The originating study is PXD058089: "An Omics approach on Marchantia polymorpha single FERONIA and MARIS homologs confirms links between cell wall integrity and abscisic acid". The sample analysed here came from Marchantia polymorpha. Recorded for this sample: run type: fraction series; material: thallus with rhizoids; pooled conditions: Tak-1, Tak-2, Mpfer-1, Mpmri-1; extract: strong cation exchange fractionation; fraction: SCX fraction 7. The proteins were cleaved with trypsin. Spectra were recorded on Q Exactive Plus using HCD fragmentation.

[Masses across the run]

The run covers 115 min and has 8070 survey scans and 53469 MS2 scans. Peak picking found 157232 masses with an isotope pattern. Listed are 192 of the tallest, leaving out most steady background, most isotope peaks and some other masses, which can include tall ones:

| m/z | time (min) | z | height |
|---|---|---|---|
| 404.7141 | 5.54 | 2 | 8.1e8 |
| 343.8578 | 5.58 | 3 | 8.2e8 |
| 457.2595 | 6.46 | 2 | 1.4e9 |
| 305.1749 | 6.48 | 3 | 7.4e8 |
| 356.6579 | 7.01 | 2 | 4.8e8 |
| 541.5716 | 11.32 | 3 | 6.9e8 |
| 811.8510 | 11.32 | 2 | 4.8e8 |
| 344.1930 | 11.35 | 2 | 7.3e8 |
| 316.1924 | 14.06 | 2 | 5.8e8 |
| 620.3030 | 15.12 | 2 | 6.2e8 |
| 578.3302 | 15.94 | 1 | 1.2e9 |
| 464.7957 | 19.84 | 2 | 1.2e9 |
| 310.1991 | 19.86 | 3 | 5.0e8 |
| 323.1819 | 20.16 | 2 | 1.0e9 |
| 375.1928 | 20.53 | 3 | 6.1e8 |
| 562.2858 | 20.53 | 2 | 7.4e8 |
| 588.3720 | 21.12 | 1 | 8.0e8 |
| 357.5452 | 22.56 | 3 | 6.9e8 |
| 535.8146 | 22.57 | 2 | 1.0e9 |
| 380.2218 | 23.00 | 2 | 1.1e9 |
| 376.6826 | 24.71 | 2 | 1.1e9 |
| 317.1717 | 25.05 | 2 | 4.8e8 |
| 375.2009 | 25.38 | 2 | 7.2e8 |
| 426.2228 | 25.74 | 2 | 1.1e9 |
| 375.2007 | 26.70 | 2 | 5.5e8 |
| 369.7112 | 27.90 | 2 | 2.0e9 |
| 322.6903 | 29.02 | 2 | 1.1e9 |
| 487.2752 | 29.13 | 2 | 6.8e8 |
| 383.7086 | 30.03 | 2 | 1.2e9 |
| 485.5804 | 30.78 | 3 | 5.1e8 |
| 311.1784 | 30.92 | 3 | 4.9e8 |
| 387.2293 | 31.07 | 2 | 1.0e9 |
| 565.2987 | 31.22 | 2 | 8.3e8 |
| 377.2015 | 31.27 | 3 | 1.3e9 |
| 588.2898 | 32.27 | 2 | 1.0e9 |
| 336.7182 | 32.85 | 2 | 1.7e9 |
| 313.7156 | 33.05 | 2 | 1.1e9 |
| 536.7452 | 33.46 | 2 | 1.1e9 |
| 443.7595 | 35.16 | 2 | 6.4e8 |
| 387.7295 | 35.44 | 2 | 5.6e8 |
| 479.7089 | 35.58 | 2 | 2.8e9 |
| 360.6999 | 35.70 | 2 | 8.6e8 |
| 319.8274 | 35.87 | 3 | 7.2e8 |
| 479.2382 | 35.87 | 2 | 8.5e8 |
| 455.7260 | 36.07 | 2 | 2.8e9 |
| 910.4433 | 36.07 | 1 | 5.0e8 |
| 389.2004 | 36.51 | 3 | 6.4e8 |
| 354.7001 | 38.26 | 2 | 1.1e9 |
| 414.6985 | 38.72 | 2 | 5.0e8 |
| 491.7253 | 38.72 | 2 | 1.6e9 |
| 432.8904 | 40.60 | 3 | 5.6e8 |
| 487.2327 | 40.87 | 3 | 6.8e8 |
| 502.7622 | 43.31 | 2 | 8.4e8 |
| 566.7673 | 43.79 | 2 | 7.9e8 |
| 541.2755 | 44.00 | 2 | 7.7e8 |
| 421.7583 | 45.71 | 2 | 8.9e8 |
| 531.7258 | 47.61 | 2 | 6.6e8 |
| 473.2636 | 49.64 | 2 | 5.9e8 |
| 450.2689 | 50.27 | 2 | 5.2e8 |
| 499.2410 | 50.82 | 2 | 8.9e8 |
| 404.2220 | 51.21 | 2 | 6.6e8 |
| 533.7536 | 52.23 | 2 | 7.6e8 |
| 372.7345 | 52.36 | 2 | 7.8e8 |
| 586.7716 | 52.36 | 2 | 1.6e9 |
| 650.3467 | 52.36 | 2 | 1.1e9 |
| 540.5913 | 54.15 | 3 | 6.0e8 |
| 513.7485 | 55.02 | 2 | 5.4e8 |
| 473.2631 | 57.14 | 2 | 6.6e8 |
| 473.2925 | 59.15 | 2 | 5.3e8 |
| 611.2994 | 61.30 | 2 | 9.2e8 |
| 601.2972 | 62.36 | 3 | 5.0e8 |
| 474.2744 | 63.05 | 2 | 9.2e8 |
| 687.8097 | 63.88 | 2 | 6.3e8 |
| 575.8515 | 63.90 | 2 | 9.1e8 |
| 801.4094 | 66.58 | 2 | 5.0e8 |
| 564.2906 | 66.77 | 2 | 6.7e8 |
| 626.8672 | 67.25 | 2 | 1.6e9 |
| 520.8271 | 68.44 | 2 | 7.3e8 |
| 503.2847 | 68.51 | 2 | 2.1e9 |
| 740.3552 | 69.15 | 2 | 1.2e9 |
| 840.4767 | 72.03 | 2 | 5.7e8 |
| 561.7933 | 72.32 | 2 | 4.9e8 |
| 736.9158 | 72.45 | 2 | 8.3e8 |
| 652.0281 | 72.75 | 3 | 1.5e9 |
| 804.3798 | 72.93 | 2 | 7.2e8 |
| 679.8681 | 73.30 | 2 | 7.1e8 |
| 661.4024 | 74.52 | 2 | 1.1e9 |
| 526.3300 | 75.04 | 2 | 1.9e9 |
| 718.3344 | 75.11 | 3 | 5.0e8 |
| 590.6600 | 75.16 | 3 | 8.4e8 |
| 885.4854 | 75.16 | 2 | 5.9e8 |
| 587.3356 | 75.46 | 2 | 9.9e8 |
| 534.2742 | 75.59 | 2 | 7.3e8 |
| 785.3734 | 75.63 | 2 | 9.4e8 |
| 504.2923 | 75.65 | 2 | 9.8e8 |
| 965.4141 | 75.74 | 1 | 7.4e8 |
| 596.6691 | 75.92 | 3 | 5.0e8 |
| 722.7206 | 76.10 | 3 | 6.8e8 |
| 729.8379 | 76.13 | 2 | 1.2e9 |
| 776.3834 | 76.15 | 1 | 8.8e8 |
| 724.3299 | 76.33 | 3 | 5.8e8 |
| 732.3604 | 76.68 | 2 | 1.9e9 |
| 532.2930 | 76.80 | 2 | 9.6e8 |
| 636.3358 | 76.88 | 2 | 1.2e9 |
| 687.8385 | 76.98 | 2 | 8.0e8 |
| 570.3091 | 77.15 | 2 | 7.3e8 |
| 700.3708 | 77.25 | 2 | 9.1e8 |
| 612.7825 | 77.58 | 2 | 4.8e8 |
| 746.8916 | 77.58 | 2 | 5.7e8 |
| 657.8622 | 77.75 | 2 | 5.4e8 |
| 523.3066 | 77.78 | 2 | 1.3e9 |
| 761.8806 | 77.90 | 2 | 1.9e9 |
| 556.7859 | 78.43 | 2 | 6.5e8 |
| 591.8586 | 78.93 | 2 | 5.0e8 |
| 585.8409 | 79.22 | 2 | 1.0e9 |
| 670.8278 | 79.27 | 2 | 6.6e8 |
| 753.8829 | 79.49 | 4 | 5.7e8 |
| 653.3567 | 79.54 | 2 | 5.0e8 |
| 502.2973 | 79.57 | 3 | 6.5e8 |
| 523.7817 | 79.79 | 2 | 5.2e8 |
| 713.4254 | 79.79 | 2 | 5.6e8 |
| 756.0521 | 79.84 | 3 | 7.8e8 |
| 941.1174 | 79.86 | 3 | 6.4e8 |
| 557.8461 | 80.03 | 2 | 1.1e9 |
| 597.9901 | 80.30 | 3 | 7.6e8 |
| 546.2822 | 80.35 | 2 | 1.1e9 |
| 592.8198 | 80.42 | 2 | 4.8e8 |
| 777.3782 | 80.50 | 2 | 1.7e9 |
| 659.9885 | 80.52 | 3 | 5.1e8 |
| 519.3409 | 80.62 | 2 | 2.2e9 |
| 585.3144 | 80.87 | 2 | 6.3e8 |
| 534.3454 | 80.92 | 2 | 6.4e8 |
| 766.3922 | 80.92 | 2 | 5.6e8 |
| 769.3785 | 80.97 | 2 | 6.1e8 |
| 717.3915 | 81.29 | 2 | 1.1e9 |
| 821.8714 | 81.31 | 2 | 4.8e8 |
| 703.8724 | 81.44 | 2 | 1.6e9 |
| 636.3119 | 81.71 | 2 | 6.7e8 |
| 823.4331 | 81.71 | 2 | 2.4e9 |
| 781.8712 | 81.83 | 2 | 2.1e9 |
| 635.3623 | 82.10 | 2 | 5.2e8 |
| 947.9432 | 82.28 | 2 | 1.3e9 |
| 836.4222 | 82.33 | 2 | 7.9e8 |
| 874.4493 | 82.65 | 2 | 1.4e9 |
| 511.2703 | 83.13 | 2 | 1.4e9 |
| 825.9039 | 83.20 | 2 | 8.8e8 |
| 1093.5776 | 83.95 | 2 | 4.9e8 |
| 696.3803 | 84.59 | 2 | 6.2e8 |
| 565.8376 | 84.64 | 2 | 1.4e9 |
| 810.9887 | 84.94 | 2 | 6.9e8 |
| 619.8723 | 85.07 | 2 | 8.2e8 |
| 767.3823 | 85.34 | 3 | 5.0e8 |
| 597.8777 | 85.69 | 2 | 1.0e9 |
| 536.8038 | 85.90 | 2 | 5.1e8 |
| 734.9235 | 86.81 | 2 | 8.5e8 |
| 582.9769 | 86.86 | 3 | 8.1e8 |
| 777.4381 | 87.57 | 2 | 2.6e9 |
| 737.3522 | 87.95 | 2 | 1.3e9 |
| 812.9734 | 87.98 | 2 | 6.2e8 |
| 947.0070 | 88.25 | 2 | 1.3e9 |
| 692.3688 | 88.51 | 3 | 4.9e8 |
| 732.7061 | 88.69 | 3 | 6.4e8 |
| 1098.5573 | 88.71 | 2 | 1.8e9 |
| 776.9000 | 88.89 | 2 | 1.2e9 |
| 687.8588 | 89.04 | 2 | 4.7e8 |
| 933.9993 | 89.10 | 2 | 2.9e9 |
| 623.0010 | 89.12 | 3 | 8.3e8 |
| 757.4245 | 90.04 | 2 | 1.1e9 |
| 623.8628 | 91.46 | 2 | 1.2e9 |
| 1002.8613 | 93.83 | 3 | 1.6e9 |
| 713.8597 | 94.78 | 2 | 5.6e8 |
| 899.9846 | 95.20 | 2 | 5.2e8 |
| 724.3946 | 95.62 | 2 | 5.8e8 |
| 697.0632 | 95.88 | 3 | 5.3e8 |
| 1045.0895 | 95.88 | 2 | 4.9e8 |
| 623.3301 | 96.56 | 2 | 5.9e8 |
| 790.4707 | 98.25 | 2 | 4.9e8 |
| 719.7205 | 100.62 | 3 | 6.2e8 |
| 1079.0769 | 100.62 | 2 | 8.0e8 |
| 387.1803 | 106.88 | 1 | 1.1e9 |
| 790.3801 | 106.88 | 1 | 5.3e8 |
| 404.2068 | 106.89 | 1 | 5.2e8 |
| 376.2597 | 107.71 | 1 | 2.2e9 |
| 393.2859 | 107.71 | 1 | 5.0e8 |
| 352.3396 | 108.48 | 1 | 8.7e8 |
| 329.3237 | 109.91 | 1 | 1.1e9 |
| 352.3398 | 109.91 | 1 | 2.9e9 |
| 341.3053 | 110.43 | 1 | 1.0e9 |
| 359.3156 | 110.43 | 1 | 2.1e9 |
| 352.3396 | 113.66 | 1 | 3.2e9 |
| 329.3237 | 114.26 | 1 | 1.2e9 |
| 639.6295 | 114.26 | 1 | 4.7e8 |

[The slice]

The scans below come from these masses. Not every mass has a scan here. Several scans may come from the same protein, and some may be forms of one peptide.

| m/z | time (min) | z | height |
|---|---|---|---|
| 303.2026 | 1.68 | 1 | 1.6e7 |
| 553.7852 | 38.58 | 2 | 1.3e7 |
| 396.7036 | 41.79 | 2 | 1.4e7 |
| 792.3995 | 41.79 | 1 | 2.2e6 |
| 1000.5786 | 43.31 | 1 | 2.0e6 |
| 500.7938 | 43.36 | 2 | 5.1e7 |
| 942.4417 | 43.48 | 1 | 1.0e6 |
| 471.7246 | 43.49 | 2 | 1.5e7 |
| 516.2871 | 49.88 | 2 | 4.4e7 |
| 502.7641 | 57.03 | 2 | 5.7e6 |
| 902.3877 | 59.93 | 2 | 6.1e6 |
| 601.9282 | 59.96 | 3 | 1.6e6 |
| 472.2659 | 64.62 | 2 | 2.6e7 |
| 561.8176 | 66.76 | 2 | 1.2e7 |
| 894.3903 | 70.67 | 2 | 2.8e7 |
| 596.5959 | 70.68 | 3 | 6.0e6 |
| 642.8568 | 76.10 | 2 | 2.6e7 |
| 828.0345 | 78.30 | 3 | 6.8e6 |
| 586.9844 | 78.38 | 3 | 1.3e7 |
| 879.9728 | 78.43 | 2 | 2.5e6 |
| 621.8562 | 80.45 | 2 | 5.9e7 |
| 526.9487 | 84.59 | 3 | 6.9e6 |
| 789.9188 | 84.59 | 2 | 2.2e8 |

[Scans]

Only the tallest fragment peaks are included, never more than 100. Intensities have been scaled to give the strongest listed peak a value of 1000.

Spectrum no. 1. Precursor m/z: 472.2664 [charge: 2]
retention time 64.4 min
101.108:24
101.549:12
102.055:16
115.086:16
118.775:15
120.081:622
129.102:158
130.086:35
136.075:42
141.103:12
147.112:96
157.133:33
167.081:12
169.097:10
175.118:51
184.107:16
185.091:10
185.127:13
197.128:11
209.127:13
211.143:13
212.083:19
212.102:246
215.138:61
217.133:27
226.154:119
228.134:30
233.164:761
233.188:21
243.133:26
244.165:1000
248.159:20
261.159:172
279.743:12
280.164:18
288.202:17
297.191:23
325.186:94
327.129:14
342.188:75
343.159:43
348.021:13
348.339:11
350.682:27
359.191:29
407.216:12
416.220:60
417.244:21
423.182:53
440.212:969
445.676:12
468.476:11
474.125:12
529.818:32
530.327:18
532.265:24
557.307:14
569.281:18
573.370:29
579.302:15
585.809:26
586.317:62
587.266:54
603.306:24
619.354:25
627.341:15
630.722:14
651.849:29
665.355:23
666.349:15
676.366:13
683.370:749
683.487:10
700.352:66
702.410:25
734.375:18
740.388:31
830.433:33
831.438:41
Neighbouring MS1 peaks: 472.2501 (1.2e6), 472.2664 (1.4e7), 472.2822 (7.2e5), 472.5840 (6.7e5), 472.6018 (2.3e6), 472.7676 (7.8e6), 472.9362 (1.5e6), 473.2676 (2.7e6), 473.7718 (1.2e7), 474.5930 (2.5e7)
Peptide call: IFPNLDPK (confidence 0.99)
Source protein: Peroxidase (AXG93_1847s1520, A0A176VGG8)
Assignments:
mz,ion
101.108,imm K
120.081,imm F
129.102,y(1)-H2O
130.086,y(1)-NH3
147.112,y(1)
184.107,internal PN-CO
212.102,internal PN
226.154,y(2)-H2O
228.134,internal NL
233.164,a(2)
244.165,y(2)
261.159,b(2)
325.186,internal PNL
342.188,y(6)++
343.159,internal NLD
359.191,y(3)
440.212,internal PNLD
586.317,y(5)
665.355,y(6)-H2O
666.349,y(6)-NH3
683.370,y(6)
830.433,y(7)

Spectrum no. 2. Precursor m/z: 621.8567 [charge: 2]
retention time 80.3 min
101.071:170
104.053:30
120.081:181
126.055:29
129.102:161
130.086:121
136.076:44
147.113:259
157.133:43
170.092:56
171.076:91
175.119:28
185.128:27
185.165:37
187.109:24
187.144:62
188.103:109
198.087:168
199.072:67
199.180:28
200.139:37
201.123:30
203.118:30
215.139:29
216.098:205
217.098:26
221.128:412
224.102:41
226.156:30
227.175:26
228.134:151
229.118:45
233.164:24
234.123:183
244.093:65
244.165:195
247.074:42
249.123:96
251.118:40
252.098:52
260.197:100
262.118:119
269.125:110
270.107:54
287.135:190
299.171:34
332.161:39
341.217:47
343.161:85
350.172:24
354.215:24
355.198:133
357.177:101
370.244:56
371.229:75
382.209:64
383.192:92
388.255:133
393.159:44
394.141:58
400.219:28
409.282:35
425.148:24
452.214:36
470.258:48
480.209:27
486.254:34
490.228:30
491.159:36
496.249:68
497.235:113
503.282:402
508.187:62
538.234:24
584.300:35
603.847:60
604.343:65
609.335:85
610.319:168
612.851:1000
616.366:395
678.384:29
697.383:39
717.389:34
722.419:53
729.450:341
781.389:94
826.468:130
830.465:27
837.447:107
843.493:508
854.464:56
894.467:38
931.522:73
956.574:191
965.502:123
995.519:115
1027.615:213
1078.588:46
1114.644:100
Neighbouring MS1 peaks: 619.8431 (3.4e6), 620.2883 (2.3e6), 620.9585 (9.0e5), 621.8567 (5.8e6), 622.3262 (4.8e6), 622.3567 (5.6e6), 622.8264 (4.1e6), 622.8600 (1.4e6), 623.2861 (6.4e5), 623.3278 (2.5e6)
Peptide call: QSALNLIDQIK (confidence 0.99)
Source protein: Peroxidase (AXG93_1847s1520, A0A176VGG8)
Assignments:
mz,ion
101.071,a(1)
129.102,y(1)-H2O
130.086,y(1)-NH3
147.113,y(1)
157.133,internal AL-CO
185.128,internal AL
188.103,a(2)
198.087,b(2)-H2O
199.072,b(2)-NH3
199.180,internal LI-CO
200.139,internal LN-CO
201.123,internal ID-CO
216.098,b(2)
227.175,internal LI
228.134,internal LN
229.118,internal ID
244.093,internal DQ
260.197,y(2)
269.125,b(3)-H2O
270.107,b(3)-NH3
287.135,b(3)
299.171,internal ALN
341.217,internal LNL
357.177,internal IDQ
370.244,y(3)-H2O
371.229,y(3)-NH3
382.209,b(4)-H2O
383.192,b(4)-NH3
388.255,y(3)
400.219,b(4)
470.258,internal LIDQ
486.254,y(4)-NH3
496.249,b(5)-H2O
497.235,b(5)-NH3
503.282,y(4)
609.335,b(6)-H2O
610.319,b(6)-NH3
612.851,precursor-H2O++
616.366,y(5)
722.419,b(7)-H2O
729.450,y(6)
826.468,y(7)-NH3
837.447,b(8)-H2O
843.493,y(7)
956.574,y(8)
965.502,b(9)-H2O
1027.615,y(9)
1078.588,b(10)-H2O
1114.644,y(10)

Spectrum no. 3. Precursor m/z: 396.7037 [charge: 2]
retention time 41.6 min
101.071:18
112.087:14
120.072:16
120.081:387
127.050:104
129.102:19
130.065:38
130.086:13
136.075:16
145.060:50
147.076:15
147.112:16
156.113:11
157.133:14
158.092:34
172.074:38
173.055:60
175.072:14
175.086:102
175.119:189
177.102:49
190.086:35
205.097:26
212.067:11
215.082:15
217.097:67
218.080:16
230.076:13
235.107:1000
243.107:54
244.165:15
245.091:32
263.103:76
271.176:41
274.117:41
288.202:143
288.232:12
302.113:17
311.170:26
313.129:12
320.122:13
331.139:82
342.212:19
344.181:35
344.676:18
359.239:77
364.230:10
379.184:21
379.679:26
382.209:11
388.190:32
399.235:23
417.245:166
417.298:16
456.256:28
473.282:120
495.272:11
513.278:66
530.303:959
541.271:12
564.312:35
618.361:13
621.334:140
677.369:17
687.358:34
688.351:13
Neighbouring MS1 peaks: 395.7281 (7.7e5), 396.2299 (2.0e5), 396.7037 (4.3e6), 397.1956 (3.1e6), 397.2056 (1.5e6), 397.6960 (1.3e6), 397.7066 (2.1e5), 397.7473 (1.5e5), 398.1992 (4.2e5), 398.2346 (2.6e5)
Peptide call: DFGNALR (confidence 0.99)
Source protein: Peroxidase (AXG93_1847s1520, A0A176VGG8)
Assignments:
mz,ion
112.087,imm R-NH3
120.081,imm F
158.092,y(1)-NH3
175.119,y(1)
177.102,internal FG-CO
205.097,internal FG
235.107,a(2)
243.107,internal GNA
245.091,b(2)-H2O
263.103,b(2)
271.176,y(2)-NH3
288.202,y(2)
302.113,b(3)-H2O
320.122,b(3)
342.212,y(3)-NH3
359.239,y(3)
388.190,precursor-NH3++
456.256,y(4)-NH3
473.282,y(4)
513.278,y(5)-NH3
530.303,y(5)
677.369,y(6)
Further peaks fit a co-eluting peptide: GDGFELR, charge 2, m/z 397.20; its peaks: b(2) 173.055, b(3) 230.076, y(3) 417.245, y(4) 564.312, y(5) 621.334

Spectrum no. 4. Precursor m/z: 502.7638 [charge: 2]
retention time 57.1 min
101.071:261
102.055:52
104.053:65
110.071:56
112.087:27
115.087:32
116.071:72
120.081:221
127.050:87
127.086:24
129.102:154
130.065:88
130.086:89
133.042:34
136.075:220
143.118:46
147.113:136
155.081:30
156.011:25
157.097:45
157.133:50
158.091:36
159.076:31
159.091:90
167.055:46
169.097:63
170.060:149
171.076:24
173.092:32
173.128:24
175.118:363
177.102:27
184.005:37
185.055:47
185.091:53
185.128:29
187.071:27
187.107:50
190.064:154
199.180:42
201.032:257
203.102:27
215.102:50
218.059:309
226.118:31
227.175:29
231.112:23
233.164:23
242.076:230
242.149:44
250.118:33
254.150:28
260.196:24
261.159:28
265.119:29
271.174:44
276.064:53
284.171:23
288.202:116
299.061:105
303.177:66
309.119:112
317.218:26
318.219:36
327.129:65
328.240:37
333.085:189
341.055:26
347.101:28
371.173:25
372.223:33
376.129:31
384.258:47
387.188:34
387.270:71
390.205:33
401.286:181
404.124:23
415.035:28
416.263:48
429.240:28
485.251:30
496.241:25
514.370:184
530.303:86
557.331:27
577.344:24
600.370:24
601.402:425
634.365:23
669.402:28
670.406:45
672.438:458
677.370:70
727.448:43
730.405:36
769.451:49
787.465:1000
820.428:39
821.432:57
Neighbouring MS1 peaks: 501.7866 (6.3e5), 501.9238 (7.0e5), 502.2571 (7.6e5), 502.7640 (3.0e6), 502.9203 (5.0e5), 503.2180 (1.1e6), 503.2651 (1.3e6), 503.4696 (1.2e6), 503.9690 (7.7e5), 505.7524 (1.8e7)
Peptide call: GC(cam)DASILLR (confidence 0.99)
Source protein: Peroxidase (AXG93_1847s1520, A0A176VGG8)
Assignments:
mz,ion
112.087,imm R-NH3
133.042,imm C(cam)
158.091,y(1)-NH3
159.076,internal AS
175.118,y(1)
187.071,internal DA
190.064,a(2)
199.180,internal IL-CO
218.059,b(2)
227.175,internal IL
271.174,y(2)-NH3
276.064,internal C(cam)D
288.202,y(2)
333.085,b(3)
347.101,internal C(cam)DA
376.129,a(4)
384.258,y(3)-NH3
387.188,internal DASI
401.286,y(3)
404.124,b(4)
514.370,y(4)
601.402,y(5)
672.438,y(6)
769.451,y(7)-H2O
787.465,y(7)

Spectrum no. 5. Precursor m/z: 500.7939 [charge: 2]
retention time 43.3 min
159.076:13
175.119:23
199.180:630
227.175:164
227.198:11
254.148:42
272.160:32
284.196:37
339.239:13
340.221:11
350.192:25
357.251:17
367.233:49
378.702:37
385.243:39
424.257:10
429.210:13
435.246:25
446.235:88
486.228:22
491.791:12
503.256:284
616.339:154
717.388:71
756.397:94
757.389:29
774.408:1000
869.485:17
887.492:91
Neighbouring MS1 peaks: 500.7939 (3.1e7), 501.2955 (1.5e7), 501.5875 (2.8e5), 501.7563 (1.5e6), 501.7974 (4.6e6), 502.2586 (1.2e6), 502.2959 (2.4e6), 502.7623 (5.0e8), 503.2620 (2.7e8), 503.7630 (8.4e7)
Peptide call: IIGTLGPSSR (confidence 0.99)
Source protein: Pyruvate kinase (Mp_7g03280, A0AAF6BVP1)
Assignments:
mz,ion
159.076,internal GT
175.119,y(1)
199.180,a(2)
227.175,b(2)
254.148,internal IGT-H2O
272.160,internal IGT
284.196,b(3)
350.192,y(7)-H2O++
357.251,a(4)
367.233,b(4)-H2O
378.702,y(8)-H2O++
385.243,b(4)
429.210,y(4)-NH3
435.246,y(9)-H2O++
446.235,y(4)
486.228,y(5)-NH3
491.791,precursor-H2O++
503.256,y(5)
616.339,y(6)
717.388,y(7)
756.397,y(8)-H2O
757.389,y(8)-NH3
774.408,y(8)
869.485,y(9)-H2O
887.492,y(9)

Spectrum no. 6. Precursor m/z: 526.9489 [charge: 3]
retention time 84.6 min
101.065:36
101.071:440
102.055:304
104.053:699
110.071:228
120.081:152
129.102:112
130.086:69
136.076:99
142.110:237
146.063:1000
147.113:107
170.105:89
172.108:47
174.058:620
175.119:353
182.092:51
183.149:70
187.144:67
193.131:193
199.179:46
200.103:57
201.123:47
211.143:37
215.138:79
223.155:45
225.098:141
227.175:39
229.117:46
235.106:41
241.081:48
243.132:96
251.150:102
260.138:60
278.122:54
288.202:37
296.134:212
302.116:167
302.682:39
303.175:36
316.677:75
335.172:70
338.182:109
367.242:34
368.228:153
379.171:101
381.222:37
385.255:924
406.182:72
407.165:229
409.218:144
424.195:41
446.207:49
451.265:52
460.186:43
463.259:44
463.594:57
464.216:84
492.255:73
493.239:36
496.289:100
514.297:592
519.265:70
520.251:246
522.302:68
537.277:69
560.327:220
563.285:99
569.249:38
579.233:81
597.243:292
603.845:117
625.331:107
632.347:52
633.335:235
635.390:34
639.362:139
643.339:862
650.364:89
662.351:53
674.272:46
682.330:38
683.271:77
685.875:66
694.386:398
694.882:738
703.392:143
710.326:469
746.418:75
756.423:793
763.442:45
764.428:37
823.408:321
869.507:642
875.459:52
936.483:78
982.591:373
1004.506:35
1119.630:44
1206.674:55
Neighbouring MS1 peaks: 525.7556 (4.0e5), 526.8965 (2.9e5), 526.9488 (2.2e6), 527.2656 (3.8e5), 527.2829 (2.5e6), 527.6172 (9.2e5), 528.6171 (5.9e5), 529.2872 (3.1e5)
Peptide call: (ac)-MQASHLLLEEPIR (confidence 0.99)
Source protein: Pyruvate kinase (Mp_7g03280, A0AAF6BVP1)
Assignments:
mz,ion
101.071,imm Q
102.055,imm E
104.053,imm M
110.071,imm H
146.063,a(1)
172.108,internal QA-CO
174.058,b(1)
175.119,y(1)
183.149,internal PI-CO
193.131,y(3)++
199.179,internal LL-CO
200.103,internal QA
211.143,internal PI
215.138,internal LE-CO
223.155,internal HL-CO
225.098,internal SH
227.175,internal LL
243.132,internal LE
251.150,internal HL
278.122,internal ASH-H2O
288.202,y(2)
296.134,internal ASH
302.116,b(2)
338.182,internal SHL
367.242,y(3)-H2O
368.228,y(3)-NH3
385.255,y(3)
409.218,internal ASHL
424.195,internal QASH
451.265,internal SHLL
460.186,b(4)
496.289,y(4)-H2O
514.297,y(4)
560.327,y(9)++
569.249,a(5)
579.233,b(5)-H2O
597.243,b(5)
603.845,y(10)++
625.331,y(5)-H2O
639.362,y(11)++
643.339,y(5)
682.330,a(6)
694.386,y(12)-H2O++
694.882,y(12)-NH3++
703.392,y(12)++
710.326,b(6)
756.423,y(6)
823.408,b(7)
869.507,y(7)
982.591,y(8)
1206.674,y(10)

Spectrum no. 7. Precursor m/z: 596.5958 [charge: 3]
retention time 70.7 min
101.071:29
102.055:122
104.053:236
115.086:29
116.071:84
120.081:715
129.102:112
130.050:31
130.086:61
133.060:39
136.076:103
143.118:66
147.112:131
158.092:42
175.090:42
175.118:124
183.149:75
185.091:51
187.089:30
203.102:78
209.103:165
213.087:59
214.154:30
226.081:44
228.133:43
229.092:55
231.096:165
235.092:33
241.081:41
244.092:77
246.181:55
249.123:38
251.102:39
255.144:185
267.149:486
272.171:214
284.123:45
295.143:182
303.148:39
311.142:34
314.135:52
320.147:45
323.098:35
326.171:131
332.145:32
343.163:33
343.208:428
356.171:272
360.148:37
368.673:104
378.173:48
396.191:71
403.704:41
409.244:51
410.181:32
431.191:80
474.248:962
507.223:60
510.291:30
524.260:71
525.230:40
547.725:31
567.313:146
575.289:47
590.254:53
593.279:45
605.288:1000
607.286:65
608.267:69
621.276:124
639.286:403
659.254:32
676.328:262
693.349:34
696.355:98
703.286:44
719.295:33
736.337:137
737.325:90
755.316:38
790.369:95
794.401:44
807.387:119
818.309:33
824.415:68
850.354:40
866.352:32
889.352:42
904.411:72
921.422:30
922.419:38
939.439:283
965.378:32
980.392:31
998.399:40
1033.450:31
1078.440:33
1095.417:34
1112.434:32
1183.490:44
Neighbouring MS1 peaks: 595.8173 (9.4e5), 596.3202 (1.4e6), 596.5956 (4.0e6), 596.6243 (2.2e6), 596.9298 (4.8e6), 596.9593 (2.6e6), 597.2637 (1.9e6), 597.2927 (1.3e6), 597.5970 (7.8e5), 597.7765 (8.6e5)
Peptide call: FFTETEENNAMMAPR (confidence 0.99)
Source protein: Serine/threonine-protein phosphatase (AXG93_3218s1140, A0A176WJC1)
Assignments:
mz,ion
102.055,imm E
104.053,imm M
120.081,imm F
158.092,y(1)-NH3
175.118,y(1)
203.102,internal TE-CO
213.087,internal TE-H2O
226.081,internal EN-H2O
229.092,internal NN
231.096,internal TE
244.092,internal EN
249.123,internal FT
255.144,y(2)-NH3
267.149,a(2)
272.171,y(2)
295.143,b(2)
303.148,y(5)++
314.135,internal TET-H2O
332.145,internal TET
343.208,y(3)
396.191,b(3)
474.248,y(4)
507.223,b(4)-H2O
525.230,b(4)
605.288,y(5)
608.267,b(5)-H2O
676.328,y(6)
755.316,b(6)
790.369,y(7)
866.352,b(7)-H2O
904.411,y(8)
980.392,b(8)-H2O
998.399,b(8)
1033.450,y(9)
1095.417,b(9)-NH3
1183.490,b(10)
Further peaks fit a co-eluting peptide: AHFPADPLDQEGTYVK, charge 3, m/z 596.63; its peaks: y(1) 147.112, b(2) 209.103, y(2) 246.181, b(3) 356.171, y(3) 409.244, y(4) 510.291, b(5) 524.260, y(5) 567.313, b(6) 639.286, y(6) 696.355, b(7) 736.337, y(7) 824.415, y(8) 939.439

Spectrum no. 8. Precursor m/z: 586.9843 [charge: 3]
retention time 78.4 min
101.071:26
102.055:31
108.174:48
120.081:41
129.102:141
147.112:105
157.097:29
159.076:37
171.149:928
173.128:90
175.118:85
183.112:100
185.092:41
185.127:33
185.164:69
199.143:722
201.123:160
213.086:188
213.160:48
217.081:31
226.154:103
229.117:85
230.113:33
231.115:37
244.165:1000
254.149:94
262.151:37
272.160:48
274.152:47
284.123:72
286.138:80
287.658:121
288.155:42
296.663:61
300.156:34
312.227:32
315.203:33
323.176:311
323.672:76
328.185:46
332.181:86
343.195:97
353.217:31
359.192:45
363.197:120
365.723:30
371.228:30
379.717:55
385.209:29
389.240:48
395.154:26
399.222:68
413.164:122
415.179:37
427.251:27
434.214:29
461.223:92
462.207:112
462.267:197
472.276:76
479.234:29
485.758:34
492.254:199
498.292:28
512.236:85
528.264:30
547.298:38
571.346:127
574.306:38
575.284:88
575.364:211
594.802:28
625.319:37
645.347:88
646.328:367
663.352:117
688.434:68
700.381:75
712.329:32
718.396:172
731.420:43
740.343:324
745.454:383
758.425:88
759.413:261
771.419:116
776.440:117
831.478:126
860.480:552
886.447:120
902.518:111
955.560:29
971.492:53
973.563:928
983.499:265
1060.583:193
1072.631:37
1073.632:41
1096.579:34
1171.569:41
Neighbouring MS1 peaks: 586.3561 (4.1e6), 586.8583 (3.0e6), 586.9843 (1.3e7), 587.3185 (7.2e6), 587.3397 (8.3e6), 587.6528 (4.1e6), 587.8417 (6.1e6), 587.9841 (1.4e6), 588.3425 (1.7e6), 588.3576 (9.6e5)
Peptide call: QGVGHLALPDAEVLDPK (confidence 0.99)
Source protein: Uncharacterized protein (AXG93_4461s1260, A0A176WPW2)
Assignments:
mz,ion
101.071,a(1)
102.055,imm E
129.102,y(1)-H2O
147.112,y(1)
226.154,y(2)-H2O
231.115,b(5)-H2O++
244.165,y(2)
284.123,internal PDA
287.658,b(6)-H2O++
296.663,b(6)++
300.156,internal AEV
323.176,b(7)-H2O++
323.672,b(7)-NH3++
328.185,internal VLD
332.181,b(7)++
359.192,y(3)
379.717,b(8)-H2O++
413.164,internal PDAE
415.179,internal DAEV
461.223,b(5)-H2O
462.207,b(5)-NH3
472.276,y(4)
479.234,b(5)
485.758,b(10)-H2O++
492.254,y(9)++
512.236,internal PDAEV
571.346,y(5)
574.306,b(6)-H2O
575.284,b(6)-NH3
594.802,b(12)++
625.319,internal PDAEVL
645.347,b(7)-H2O
646.328,b(7)-NH3
663.352,b(7)
700.381,y(6)
758.425,b(8)-H2O
759.413,b(8)-NH3
771.419,y(7)
776.440,b(8)
886.447,y(8)
971.492,b(10)-NH3
983.499,y(9)
1096.579,y(10)
1171.569,b(12)-NH3
Further peaks fit a co-eluting peptide: VVIDGLLVTSR, charge 2, m/z 586.36; its peaks: y(1) 175.118, b(2) 199.143, y(2) 262.151, b(3) 312.227, y(3) 363.197, b(4) 427.251, y(4) 462.267, y(6) 688.434, y(7) 745.454, y(8) 860.480, y(9) 973.563, y(10) 1072.631

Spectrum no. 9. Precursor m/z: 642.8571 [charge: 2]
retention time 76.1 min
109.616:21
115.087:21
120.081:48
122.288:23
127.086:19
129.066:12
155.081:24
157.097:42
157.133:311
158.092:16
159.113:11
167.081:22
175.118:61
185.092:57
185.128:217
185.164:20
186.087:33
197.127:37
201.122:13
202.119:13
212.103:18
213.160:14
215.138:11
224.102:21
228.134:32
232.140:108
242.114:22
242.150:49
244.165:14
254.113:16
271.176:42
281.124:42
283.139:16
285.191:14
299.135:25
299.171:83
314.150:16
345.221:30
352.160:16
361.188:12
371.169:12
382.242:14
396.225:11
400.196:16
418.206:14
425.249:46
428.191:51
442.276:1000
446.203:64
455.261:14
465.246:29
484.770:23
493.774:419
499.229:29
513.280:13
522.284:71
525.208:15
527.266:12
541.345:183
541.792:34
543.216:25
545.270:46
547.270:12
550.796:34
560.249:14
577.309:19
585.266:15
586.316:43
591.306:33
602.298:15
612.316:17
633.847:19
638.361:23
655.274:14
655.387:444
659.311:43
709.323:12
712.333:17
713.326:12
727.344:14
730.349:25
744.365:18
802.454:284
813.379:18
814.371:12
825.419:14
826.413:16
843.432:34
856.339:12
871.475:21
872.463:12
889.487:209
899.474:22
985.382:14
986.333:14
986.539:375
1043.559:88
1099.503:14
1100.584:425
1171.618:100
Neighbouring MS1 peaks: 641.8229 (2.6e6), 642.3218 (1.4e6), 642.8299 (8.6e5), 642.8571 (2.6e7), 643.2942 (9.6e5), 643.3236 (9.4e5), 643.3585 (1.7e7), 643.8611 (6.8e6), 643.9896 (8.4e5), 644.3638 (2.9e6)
Peptide call: LAGGPSFNVPLGR (confidence 0.99)
Source protein: Peroxidase (AXG93_1847s1520, A0A176VGG8)
Assignments:
mz,ion
120.081,imm F
127.086,internal GP-CO
129.066,internal AG
155.081,internal GP
157.097,internal PS-CO
157.133,a(2)
158.092,y(1)-NH3
167.081,internal PS-H2O
175.118,y(1)
185.092,internal PS
185.128,b(2)
186.087,internal AGG
197.127,internal VP
212.103,internal GGP
224.102,internal GPS-H2O
232.140,y(2)
242.114,internal GPS
242.150,b(3)
271.176,a(4)
283.139,internal AGGP
299.135,internal GGPS
299.171,b(4)
345.221,y(3)
361.188,internal FNV
396.225,b(5)
425.249,y(4)-NH3
442.276,y(4)
446.203,internal PSFN
465.246,b(6)-H2O
484.770,y(9)-H2O++
493.774,y(9)++
513.280,y(10)-H2O++
522.284,y(10)++
541.345,y(5)
541.792,y(11)-H2O++
545.270,internal PSFNV
550.796,y(11)++
577.309,y(12)-H2O++
586.316,y(12)++
612.316,b(7)-H2O
633.847,precursor-H2O++
638.361,y(6)-NH3
655.387,y(6)
727.344,b(8)-NH3
744.365,b(8)
802.454,y(7)
825.419,b(9)-H2O
826.413,b(9)-NH3
843.432,b(9)
871.475,y(8)-H2O
872.463,y(8)-NH3
889.487,y(8)
986.539,y(9)
1043.559,y(10)
1100.584,y(11)
1171.618,y(12)

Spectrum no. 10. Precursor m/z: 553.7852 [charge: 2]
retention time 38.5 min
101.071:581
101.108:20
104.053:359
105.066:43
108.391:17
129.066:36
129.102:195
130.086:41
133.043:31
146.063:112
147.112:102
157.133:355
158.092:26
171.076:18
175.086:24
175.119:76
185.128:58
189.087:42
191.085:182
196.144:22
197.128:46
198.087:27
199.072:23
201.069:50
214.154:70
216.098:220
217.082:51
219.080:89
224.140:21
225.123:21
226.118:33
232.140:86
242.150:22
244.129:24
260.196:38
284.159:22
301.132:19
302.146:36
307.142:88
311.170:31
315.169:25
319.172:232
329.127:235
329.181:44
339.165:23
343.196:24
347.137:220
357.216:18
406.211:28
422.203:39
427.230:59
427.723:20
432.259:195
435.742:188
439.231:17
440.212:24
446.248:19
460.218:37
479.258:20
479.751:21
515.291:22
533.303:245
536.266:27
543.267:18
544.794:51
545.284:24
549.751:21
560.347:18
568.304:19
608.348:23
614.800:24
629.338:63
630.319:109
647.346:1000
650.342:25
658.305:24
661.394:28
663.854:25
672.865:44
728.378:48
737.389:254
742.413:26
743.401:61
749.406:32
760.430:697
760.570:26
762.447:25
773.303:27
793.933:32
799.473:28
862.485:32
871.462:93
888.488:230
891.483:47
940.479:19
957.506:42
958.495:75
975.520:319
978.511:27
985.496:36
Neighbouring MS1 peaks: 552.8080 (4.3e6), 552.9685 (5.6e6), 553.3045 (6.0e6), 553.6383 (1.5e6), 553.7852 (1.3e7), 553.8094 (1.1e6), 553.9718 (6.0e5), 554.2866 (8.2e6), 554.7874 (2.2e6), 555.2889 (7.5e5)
Peptide call: MSQINTLSGR (confidence 0.99)
Source protein: Peroxidase (AXG93_1847s1520, A0A176VGG8)
Assignments:
mz,ion
101.071,imm Q
104.053,imm M
158.092,y(1)-NH3
175.119,y(1)
191.085,a(2)
198.087,internal SQ-H2O
201.069,b(2)-H2O
214.154,internal QI-CO
216.098,internal SQ
219.080,b(2)
232.140,y(2)
242.150,internal QI
302.146,y(3)-NH3
311.170,internal SQI-H2O
315.169,y(6)-H2O++
319.172,y(3)
329.127,b(3)-H2O
329.181,internal SQI
347.137,b(3)
432.259,y(4)
435.742,y(8)-H2O++
460.218,b(4)
479.258,y(9)-H2O++
479.751,y(9)-NH3++
515.291,y(5)-H2O
533.303,y(5)
629.338,y(6)-H2O
630.319,y(6)-NH3
647.346,y(6)
742.413,y(7)-H2O
743.401,y(7)-NH3
760.430,y(7)
871.462,y(8)-NH3
888.488,y(8)
957.506,y(9)-H2O
958.495,y(9)-NH3
975.520,y(9)

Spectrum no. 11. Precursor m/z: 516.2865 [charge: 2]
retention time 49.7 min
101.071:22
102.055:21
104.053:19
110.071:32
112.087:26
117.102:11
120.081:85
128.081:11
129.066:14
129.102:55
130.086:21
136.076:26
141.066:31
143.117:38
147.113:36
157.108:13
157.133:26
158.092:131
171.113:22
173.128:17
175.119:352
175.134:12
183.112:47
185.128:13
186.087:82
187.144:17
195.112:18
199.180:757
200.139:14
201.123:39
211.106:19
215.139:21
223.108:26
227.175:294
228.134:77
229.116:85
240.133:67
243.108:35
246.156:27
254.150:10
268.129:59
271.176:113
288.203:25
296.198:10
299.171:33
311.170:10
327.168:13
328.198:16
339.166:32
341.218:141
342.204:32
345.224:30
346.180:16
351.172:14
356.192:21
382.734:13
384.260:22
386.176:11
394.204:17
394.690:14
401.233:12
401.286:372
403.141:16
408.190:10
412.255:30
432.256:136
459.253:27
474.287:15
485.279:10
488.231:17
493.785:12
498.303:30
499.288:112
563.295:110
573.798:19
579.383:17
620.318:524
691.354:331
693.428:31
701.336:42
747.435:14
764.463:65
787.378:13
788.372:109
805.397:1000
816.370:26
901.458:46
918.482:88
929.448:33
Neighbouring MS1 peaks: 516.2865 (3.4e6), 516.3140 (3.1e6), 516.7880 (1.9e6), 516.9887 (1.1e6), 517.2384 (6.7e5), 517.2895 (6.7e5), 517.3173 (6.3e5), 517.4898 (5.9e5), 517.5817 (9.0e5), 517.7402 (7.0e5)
Peptide call: LLNAGMSVAR (confidence 0.99)
Source protein: Pyruvate kinase (Mp_7g03280, A0AAF6BVP1)
Assignments:
mz,ion
101.071,internal AG-CO
104.053,imm M
112.087,imm R-NH3
129.066,internal AG
143.117,internal VA-CO
157.108,y(1)-H2O
158.092,y(1)-NH3
171.113,internal VA
175.119,y(1)
186.087,internal NA
199.180,a(2)
200.139,internal LN-CO
227.175,b(2)
228.134,internal LN
243.108,internal NAG
246.156,y(2)
299.171,internal LNA
328.198,y(3)-NH3
341.218,b(3)
345.224,y(3)
346.180,y(7)++
356.192,internal LNAG
384.260,a(4)
394.690,y(8)-NH3++
412.255,b(4)
432.256,y(4)
563.295,y(5)
620.318,y(6)
691.354,y(7)
788.372,y(8)-NH3
805.397,y(8)
901.458,y(9)-NH3
918.482,y(9)

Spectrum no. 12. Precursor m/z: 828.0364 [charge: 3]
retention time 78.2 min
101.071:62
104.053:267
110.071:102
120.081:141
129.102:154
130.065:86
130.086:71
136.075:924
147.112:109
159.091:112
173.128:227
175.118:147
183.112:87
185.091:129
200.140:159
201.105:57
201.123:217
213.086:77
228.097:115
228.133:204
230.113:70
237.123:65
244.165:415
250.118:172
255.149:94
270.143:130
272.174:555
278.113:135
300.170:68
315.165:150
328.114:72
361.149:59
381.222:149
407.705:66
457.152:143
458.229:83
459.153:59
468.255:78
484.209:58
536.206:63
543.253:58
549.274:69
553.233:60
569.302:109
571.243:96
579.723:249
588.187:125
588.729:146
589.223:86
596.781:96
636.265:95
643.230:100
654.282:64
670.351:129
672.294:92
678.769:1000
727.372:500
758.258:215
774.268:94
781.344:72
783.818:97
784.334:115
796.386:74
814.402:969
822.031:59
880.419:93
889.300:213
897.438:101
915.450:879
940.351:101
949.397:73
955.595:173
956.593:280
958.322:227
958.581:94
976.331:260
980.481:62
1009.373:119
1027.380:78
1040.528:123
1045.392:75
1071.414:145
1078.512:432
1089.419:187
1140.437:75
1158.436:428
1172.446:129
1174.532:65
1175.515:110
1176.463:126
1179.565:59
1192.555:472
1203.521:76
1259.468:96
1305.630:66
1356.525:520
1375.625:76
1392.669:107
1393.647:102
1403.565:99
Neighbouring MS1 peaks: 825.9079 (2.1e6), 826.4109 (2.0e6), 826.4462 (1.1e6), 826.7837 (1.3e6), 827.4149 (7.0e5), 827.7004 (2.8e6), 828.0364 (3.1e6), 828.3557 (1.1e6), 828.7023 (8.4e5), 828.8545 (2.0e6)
Peptide call: MPDDEWDSISINYTSGTTSHPK at M+1 (confidence 0.99)
Source protein: Uncharacterized protein (AXG93_4461s1260, A0A176WPW2)
Assignments:
mz,ion
104.053,imm M
110.071,imm H
129.102,y(1)-H2O
130.086,y(1)-NH3
136.075,imm Y
147.112,y(1)
159.091,imm W
173.128,internal SI-CO
183.112,internal SI-H2O
185.091,internal PD-CO
200.140,internal IN-CO
201.105,a(2)
201.123,internal SI
213.086,internal PD
228.133,internal IN
244.165,y(2)
250.118,internal NY-CO
278.113,internal NY
315.165,internal SIN
328.114,internal PDD
381.222,y(3)
407.705,y(8)++
457.152,internal PDDE
458.229,y(9)++
459.153,b(4)
468.255,y(4)
569.302,y(5)
596.781,y(11)++
643.230,internal PDDEW
670.351,y(6)
727.372,y(7)
758.258,internal PDDEWD
774.268,b(6)
796.386,y(8)-H2O
814.402,y(8)
889.300,b(7)
897.438,y(9)-H2O
915.450,y(9)
958.322,b(8)-H2O
976.331,b(8)
1071.414,b(9)-H2O
1078.512,y(10)
1089.419,b(9)
1158.436,b(10)-H2O
1175.515,y(21)++
1192.555,y(11)
1305.630,y(12)
1392.669,y(13)
1403.565,b(12)

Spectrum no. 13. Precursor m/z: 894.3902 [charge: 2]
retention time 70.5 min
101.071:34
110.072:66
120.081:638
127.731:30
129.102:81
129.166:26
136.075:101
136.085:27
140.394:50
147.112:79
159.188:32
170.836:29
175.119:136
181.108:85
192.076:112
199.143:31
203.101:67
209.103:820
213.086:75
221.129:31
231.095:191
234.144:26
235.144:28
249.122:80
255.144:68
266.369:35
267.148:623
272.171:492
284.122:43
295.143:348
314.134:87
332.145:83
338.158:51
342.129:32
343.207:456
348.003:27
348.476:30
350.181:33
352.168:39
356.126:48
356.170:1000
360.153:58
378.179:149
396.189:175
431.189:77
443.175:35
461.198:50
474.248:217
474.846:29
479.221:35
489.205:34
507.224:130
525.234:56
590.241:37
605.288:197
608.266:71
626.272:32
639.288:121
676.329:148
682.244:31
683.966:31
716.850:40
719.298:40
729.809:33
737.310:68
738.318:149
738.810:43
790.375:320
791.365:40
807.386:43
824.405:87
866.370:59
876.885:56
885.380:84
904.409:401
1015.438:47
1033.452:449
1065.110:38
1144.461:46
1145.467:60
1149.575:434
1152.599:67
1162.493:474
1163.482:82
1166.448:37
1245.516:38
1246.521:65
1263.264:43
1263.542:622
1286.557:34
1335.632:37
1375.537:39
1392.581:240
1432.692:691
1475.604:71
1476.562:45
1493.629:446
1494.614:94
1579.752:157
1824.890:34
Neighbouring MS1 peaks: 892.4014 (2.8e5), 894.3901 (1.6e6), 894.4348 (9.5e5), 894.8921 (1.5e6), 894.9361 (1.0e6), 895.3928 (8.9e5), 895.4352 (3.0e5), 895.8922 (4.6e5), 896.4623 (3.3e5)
The same neutral mass as scan 7, at another charge and at about the same time. Shared peaks include scan 7's y(1), y(2), y(3), y(4), y(5), y(6), y(8) and y(9).
Peptide call: FFTETEENNAMMAPR (confidence 0.99)
Source protein: Serine/threonine-protein phosphatase (AXG93_3218s1140, A0A176WJC1)
Assignments:
mz,ion
120.081,imm F
175.119,y(1)
203.101,internal TE-CO
213.086,internal TE-H2O
221.129,internal FT-CO
231.095,internal TE
249.122,internal FT
255.144,y(2)-NH3
267.148,a(2)
272.171,y(2)
295.143,b(2)
314.134,internal TET-H2O
332.145,internal TET
343.207,y(3)
378.179,b(3)-H2O
396.189,b(3)
474.248,y(4)
507.224,b(4)-H2O
525.234,b(4)
605.288,y(5)
608.266,b(5)-H2O
676.329,y(6)
737.310,b(6)-H2O
738.318,y(13)-H2O++
738.810,y(13)-NH3++
885.380,precursor-H2O++
904.409,y(8)
1015.438,y(9)-H2O
1033.452,y(9)
1145.467,y(10)-NH3
1162.493,y(10)
1246.521,y(11)-NH3
1263.542,y(11)
1392.581,y(12)
1493.629,y(13)

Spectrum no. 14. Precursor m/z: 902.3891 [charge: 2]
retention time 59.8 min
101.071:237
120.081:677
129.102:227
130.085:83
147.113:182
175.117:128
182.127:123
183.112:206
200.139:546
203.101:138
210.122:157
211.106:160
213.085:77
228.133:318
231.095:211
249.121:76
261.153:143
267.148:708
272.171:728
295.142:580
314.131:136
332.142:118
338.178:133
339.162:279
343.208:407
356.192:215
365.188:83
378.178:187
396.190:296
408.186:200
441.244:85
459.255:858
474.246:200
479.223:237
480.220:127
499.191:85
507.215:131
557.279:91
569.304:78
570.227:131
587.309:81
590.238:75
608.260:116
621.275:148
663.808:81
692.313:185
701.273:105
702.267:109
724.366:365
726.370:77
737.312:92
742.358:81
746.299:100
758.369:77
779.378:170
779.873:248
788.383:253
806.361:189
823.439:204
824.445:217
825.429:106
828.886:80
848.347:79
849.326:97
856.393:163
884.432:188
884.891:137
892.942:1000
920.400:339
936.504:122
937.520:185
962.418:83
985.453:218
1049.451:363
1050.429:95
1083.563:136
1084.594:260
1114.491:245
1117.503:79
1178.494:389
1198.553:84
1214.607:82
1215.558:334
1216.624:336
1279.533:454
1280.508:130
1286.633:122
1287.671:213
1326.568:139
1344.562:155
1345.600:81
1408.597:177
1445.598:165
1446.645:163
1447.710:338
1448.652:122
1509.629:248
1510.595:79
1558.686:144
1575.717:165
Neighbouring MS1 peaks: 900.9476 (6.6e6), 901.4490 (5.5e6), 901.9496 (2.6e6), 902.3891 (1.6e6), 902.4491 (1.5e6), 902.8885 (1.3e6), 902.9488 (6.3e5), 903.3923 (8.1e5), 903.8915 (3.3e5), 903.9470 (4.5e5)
Against scan 13, the neutral mass is about 16.00 Da heavier. The peaks in common include scan 13's b(2), b(3), y(1), y(2), y(3) and y(4). Moved by the same mass: that scan's y(5) to 621.275, y(6) to 692.313, y(8) to 920.400, y(9) to 1049.451, y(10) to 1178.494.
Peptide call: FFTETEENNAM(ox)MAPR (confidence 0.90) or FFTETEENNAMM(ox)APR (confidence 0.05)
Positional isomers that this scan does not fully resolve.
Source protein: Serine/threonine-protein phosphatase (AXG93_3218s1140, A0A176WJC1)
Assignments for the leading candidate:
mz,ion
120.081,imm F
175.117,y(1)
267.148,a(2)
272.171,y(2)
295.142,b(2)
314.131,internal TET-H2O
332.142,internal TET
343.208,y(3)
378.178,b(3)-H2O
396.190,b(3)
474.246,y(4)
507.215,b(4)-H2O
608.260,b(5)-H2O
621.275,y(5)
692.313,y(6)
737.312,b(6)-H2O
742.358,y(7)-CH4SO
746.299,y(13)-H2O++
806.361,y(7)
920.400,y(8)
985.453,y(9)-CH4SO
1049.451,y(9)
1114.491,y(10)-CH4SO
1178.494,y(10)
1279.533,y(11)
1408.597,y(12)
1509.629,y(13)
Further peaks fit a co-eluting peptide: QVQC(cam)AMFIVHQPTNK, charge 2, m/z 900.95; its peaks: y(1) 147.113, b(2) 228.133, y(2) 261.153, b(3) 356.192, y(4) 459.255, y(5) 587.309, y(6) 724.366, y(7) 823.439

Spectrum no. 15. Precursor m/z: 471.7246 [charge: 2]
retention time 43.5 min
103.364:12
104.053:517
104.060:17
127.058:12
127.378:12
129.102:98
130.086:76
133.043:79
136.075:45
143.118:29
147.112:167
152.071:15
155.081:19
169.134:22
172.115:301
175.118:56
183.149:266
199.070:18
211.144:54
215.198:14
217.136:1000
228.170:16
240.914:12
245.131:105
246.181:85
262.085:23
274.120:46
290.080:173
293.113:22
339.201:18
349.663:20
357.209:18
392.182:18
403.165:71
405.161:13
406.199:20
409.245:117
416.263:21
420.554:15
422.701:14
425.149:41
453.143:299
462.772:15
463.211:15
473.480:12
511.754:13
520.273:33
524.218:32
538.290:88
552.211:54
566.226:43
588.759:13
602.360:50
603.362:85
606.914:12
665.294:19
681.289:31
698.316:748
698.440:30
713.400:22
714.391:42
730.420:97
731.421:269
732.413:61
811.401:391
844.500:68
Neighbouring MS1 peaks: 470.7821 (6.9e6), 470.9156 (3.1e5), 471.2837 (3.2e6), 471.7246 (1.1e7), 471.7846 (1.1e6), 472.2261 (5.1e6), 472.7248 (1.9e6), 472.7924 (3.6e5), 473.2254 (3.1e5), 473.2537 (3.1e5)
Peptide call: MLC(cam)EYVK (confidence 0.99)
Source protein: Serine/threonine-protein phosphatase (AXG93_3218s1140, A0A176WJC1)
Assignments:
mz,ion
104.053,imm M
129.102,y(1)-H2O
130.086,y(1)-NH3
133.043,imm C(cam)
136.075,imm Y
147.112,y(1)
217.136,a(2)
228.170,y(2)-H2O
245.131,b(2)
246.181,y(2)
262.085,internal C(cam)E-CO
274.120,internal LC(cam)
290.080,internal C(cam)E
293.113,internal EY
349.663,y(5)++
392.182,internal EYV
403.165,internal LC(cam)E
405.161,b(3)
406.199,y(6)++
409.245,y(3)
453.143,internal C(cam)EY
463.211,precursor-NH3++
520.273,y(4)-H2O
538.290,y(4)
552.211,internal C(cam)EYV
566.226,internal LC(cam)EY
681.289,y(5)-NH3
698.316,y(5)
811.401,y(6)

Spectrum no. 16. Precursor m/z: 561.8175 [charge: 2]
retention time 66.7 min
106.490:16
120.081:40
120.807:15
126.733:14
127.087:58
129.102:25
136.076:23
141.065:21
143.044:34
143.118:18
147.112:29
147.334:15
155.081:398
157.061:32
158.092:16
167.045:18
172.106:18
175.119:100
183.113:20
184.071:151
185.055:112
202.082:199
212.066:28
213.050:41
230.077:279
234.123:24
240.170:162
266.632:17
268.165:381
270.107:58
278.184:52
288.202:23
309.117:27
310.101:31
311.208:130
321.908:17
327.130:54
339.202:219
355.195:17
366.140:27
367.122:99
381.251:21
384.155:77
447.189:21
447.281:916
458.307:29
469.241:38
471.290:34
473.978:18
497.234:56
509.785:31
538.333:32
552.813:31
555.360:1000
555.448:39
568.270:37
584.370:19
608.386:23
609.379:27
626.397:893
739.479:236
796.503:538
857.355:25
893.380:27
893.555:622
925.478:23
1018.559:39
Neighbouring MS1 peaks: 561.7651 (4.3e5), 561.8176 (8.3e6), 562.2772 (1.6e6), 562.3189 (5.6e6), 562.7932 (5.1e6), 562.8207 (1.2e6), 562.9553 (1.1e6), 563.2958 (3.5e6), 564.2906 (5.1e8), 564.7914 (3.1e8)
Peptide call: NDPGIAPGLLR (confidence 0.99)
Source protein: Peroxidase (AXG93_1847s1520, A0A176VGG8)
Assignments:
mz,ion
127.087,internal PG-CO
155.081,internal PG
158.092,y(1)-NH3
175.119,y(1)
202.082,a(2)
212.066,b(2)-H2O
213.050,b(2)-NH3
230.077,b(2)
268.165,internal PGI
270.107,internal DPG
278.184,y(5)++
288.202,y(2)
309.117,b(3)-H2O
310.101,b(3)-NH3
327.130,b(3)
339.202,internal PGIA
366.140,b(4)-H2O
367.122,b(4)-NH3
381.251,internal PGLL
384.155,b(4)
447.281,y(9)++
458.307,y(4)
469.241,a(5)
497.234,b(5)
538.333,y(5)-NH3
552.813,precursor-H2O++
555.360,y(5)
568.270,b(6)
626.397,y(6)
739.479,y(7)
796.503,y(8)
893.555,y(9)

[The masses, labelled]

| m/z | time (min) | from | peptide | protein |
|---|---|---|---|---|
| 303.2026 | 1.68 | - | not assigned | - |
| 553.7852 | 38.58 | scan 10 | MSQINTLSGR | Peroxidase (A0A176VGG8) |
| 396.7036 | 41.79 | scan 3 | DFGNALR | Peroxidase (A0A176VGG8) |
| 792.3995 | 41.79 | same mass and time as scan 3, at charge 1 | DFGNALR | Peroxidase (A0A176VGG8) |
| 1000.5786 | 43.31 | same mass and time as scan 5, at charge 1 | IIGTLGPSSR | Pyruvate kinase (A0AAF6BVP1) |
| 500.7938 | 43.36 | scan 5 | IIGTLGPSSR | Pyruvate kinase (A0AAF6BVP1) |
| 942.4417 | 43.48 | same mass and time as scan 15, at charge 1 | MLC(cam)EYVK | Serine/threonine-protein phosphatase (A0A176WJC1) |
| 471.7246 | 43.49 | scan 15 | MLC(cam)EYVK | Serine/threonine-protein phosphatase (A0A176WJC1) |
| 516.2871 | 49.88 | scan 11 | LLNAGMSVAR | Pyruvate kinase (A0AAF6BVP1) |
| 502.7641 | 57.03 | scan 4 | GC(cam)DASILLR | Peroxidase (A0A176VGG8) |
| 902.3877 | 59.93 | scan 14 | FFTETEENNAM(ox)MAPR (site uncertain) | Serine/threonine-protein phosphatase (A0A176WJC1) |
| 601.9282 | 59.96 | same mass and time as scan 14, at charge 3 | FFTETEENNAM(ox)MAPR (site uncertain) | Serine/threonine-protein phosphatase (A0A176WJC1) |
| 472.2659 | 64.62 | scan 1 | IFPNLDPK | Peroxidase (A0A176VGG8) |
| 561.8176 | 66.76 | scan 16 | NDPGIAPGLLR | Peroxidase (A0A176VGG8) |
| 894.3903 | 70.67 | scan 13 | FFTETEENNAMMAPR | Serine/threonine-protein phosphatase (A0A176WJC1) |
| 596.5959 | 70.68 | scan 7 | FFTETEENNAMMAPR | Serine/threonine-protein phosphatase (A0A176WJC1) |
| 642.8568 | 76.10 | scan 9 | LAGGPSFNVPLGR | Peroxidase (A0A176VGG8) |
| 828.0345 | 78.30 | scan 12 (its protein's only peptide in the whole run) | MPDDEWDSISINYTSGTTSHPK at M+1 | Uncharacterized protein (A0A176WPW2) (rests on one peptide) |
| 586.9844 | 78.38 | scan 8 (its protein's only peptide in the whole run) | QGVGHLALPDAEVLDPK | Uncharacterized protein (A0A176WPW2) (rests on one peptide) |
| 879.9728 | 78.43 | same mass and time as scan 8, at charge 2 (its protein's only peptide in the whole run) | QGVGHLALPDAEVLDPK | Uncharacterized protein (A0A176WPW2) (rests on one peptide) |
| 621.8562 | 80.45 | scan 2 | QSALNLIDQIK | Peroxidase (A0A176VGG8) |
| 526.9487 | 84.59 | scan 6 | (ac)-MQASHLLLEEPIR | Pyruvate kinase (A0AAF6BVP1) |
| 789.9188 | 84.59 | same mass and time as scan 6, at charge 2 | (ac)-MQASHLLLEEPIR | Pyruvate kinase (A0AAF6BVP1) |

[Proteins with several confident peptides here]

- Scans 1, 2, 3, 4, 9, 10 and 16: 7 peptides of Peroxidase (AXG93_1847s1520, A0A176VGG8). These scans cover residues 83-93, 103-111, 128-138, 165-177, 235-242, 246-252 and 324-333 of its 361 residues.
- Scans 5, 6 and 11: 3 peptides of Pyruvate kinase (Mp_7g03280, A0AAF6BVP1). These scans cover residues 1-13, 81-90 and 98-107 of its 577 residues.
- Scans 7, 13, 14 and 15: 2 peptides of Serine/threonine-protein phosphatase (AXG93_3218s1140, A0A176WJC1). These scans cover residues 23-29 and 282-296 of its 303 residues.
- Scans 8 and 12: 2 peptides of Uncharacterized protein (AXG93_4461s1260, A0A176WPW2). These scans cover residues 187-208 and 370-386 of its 560 residues.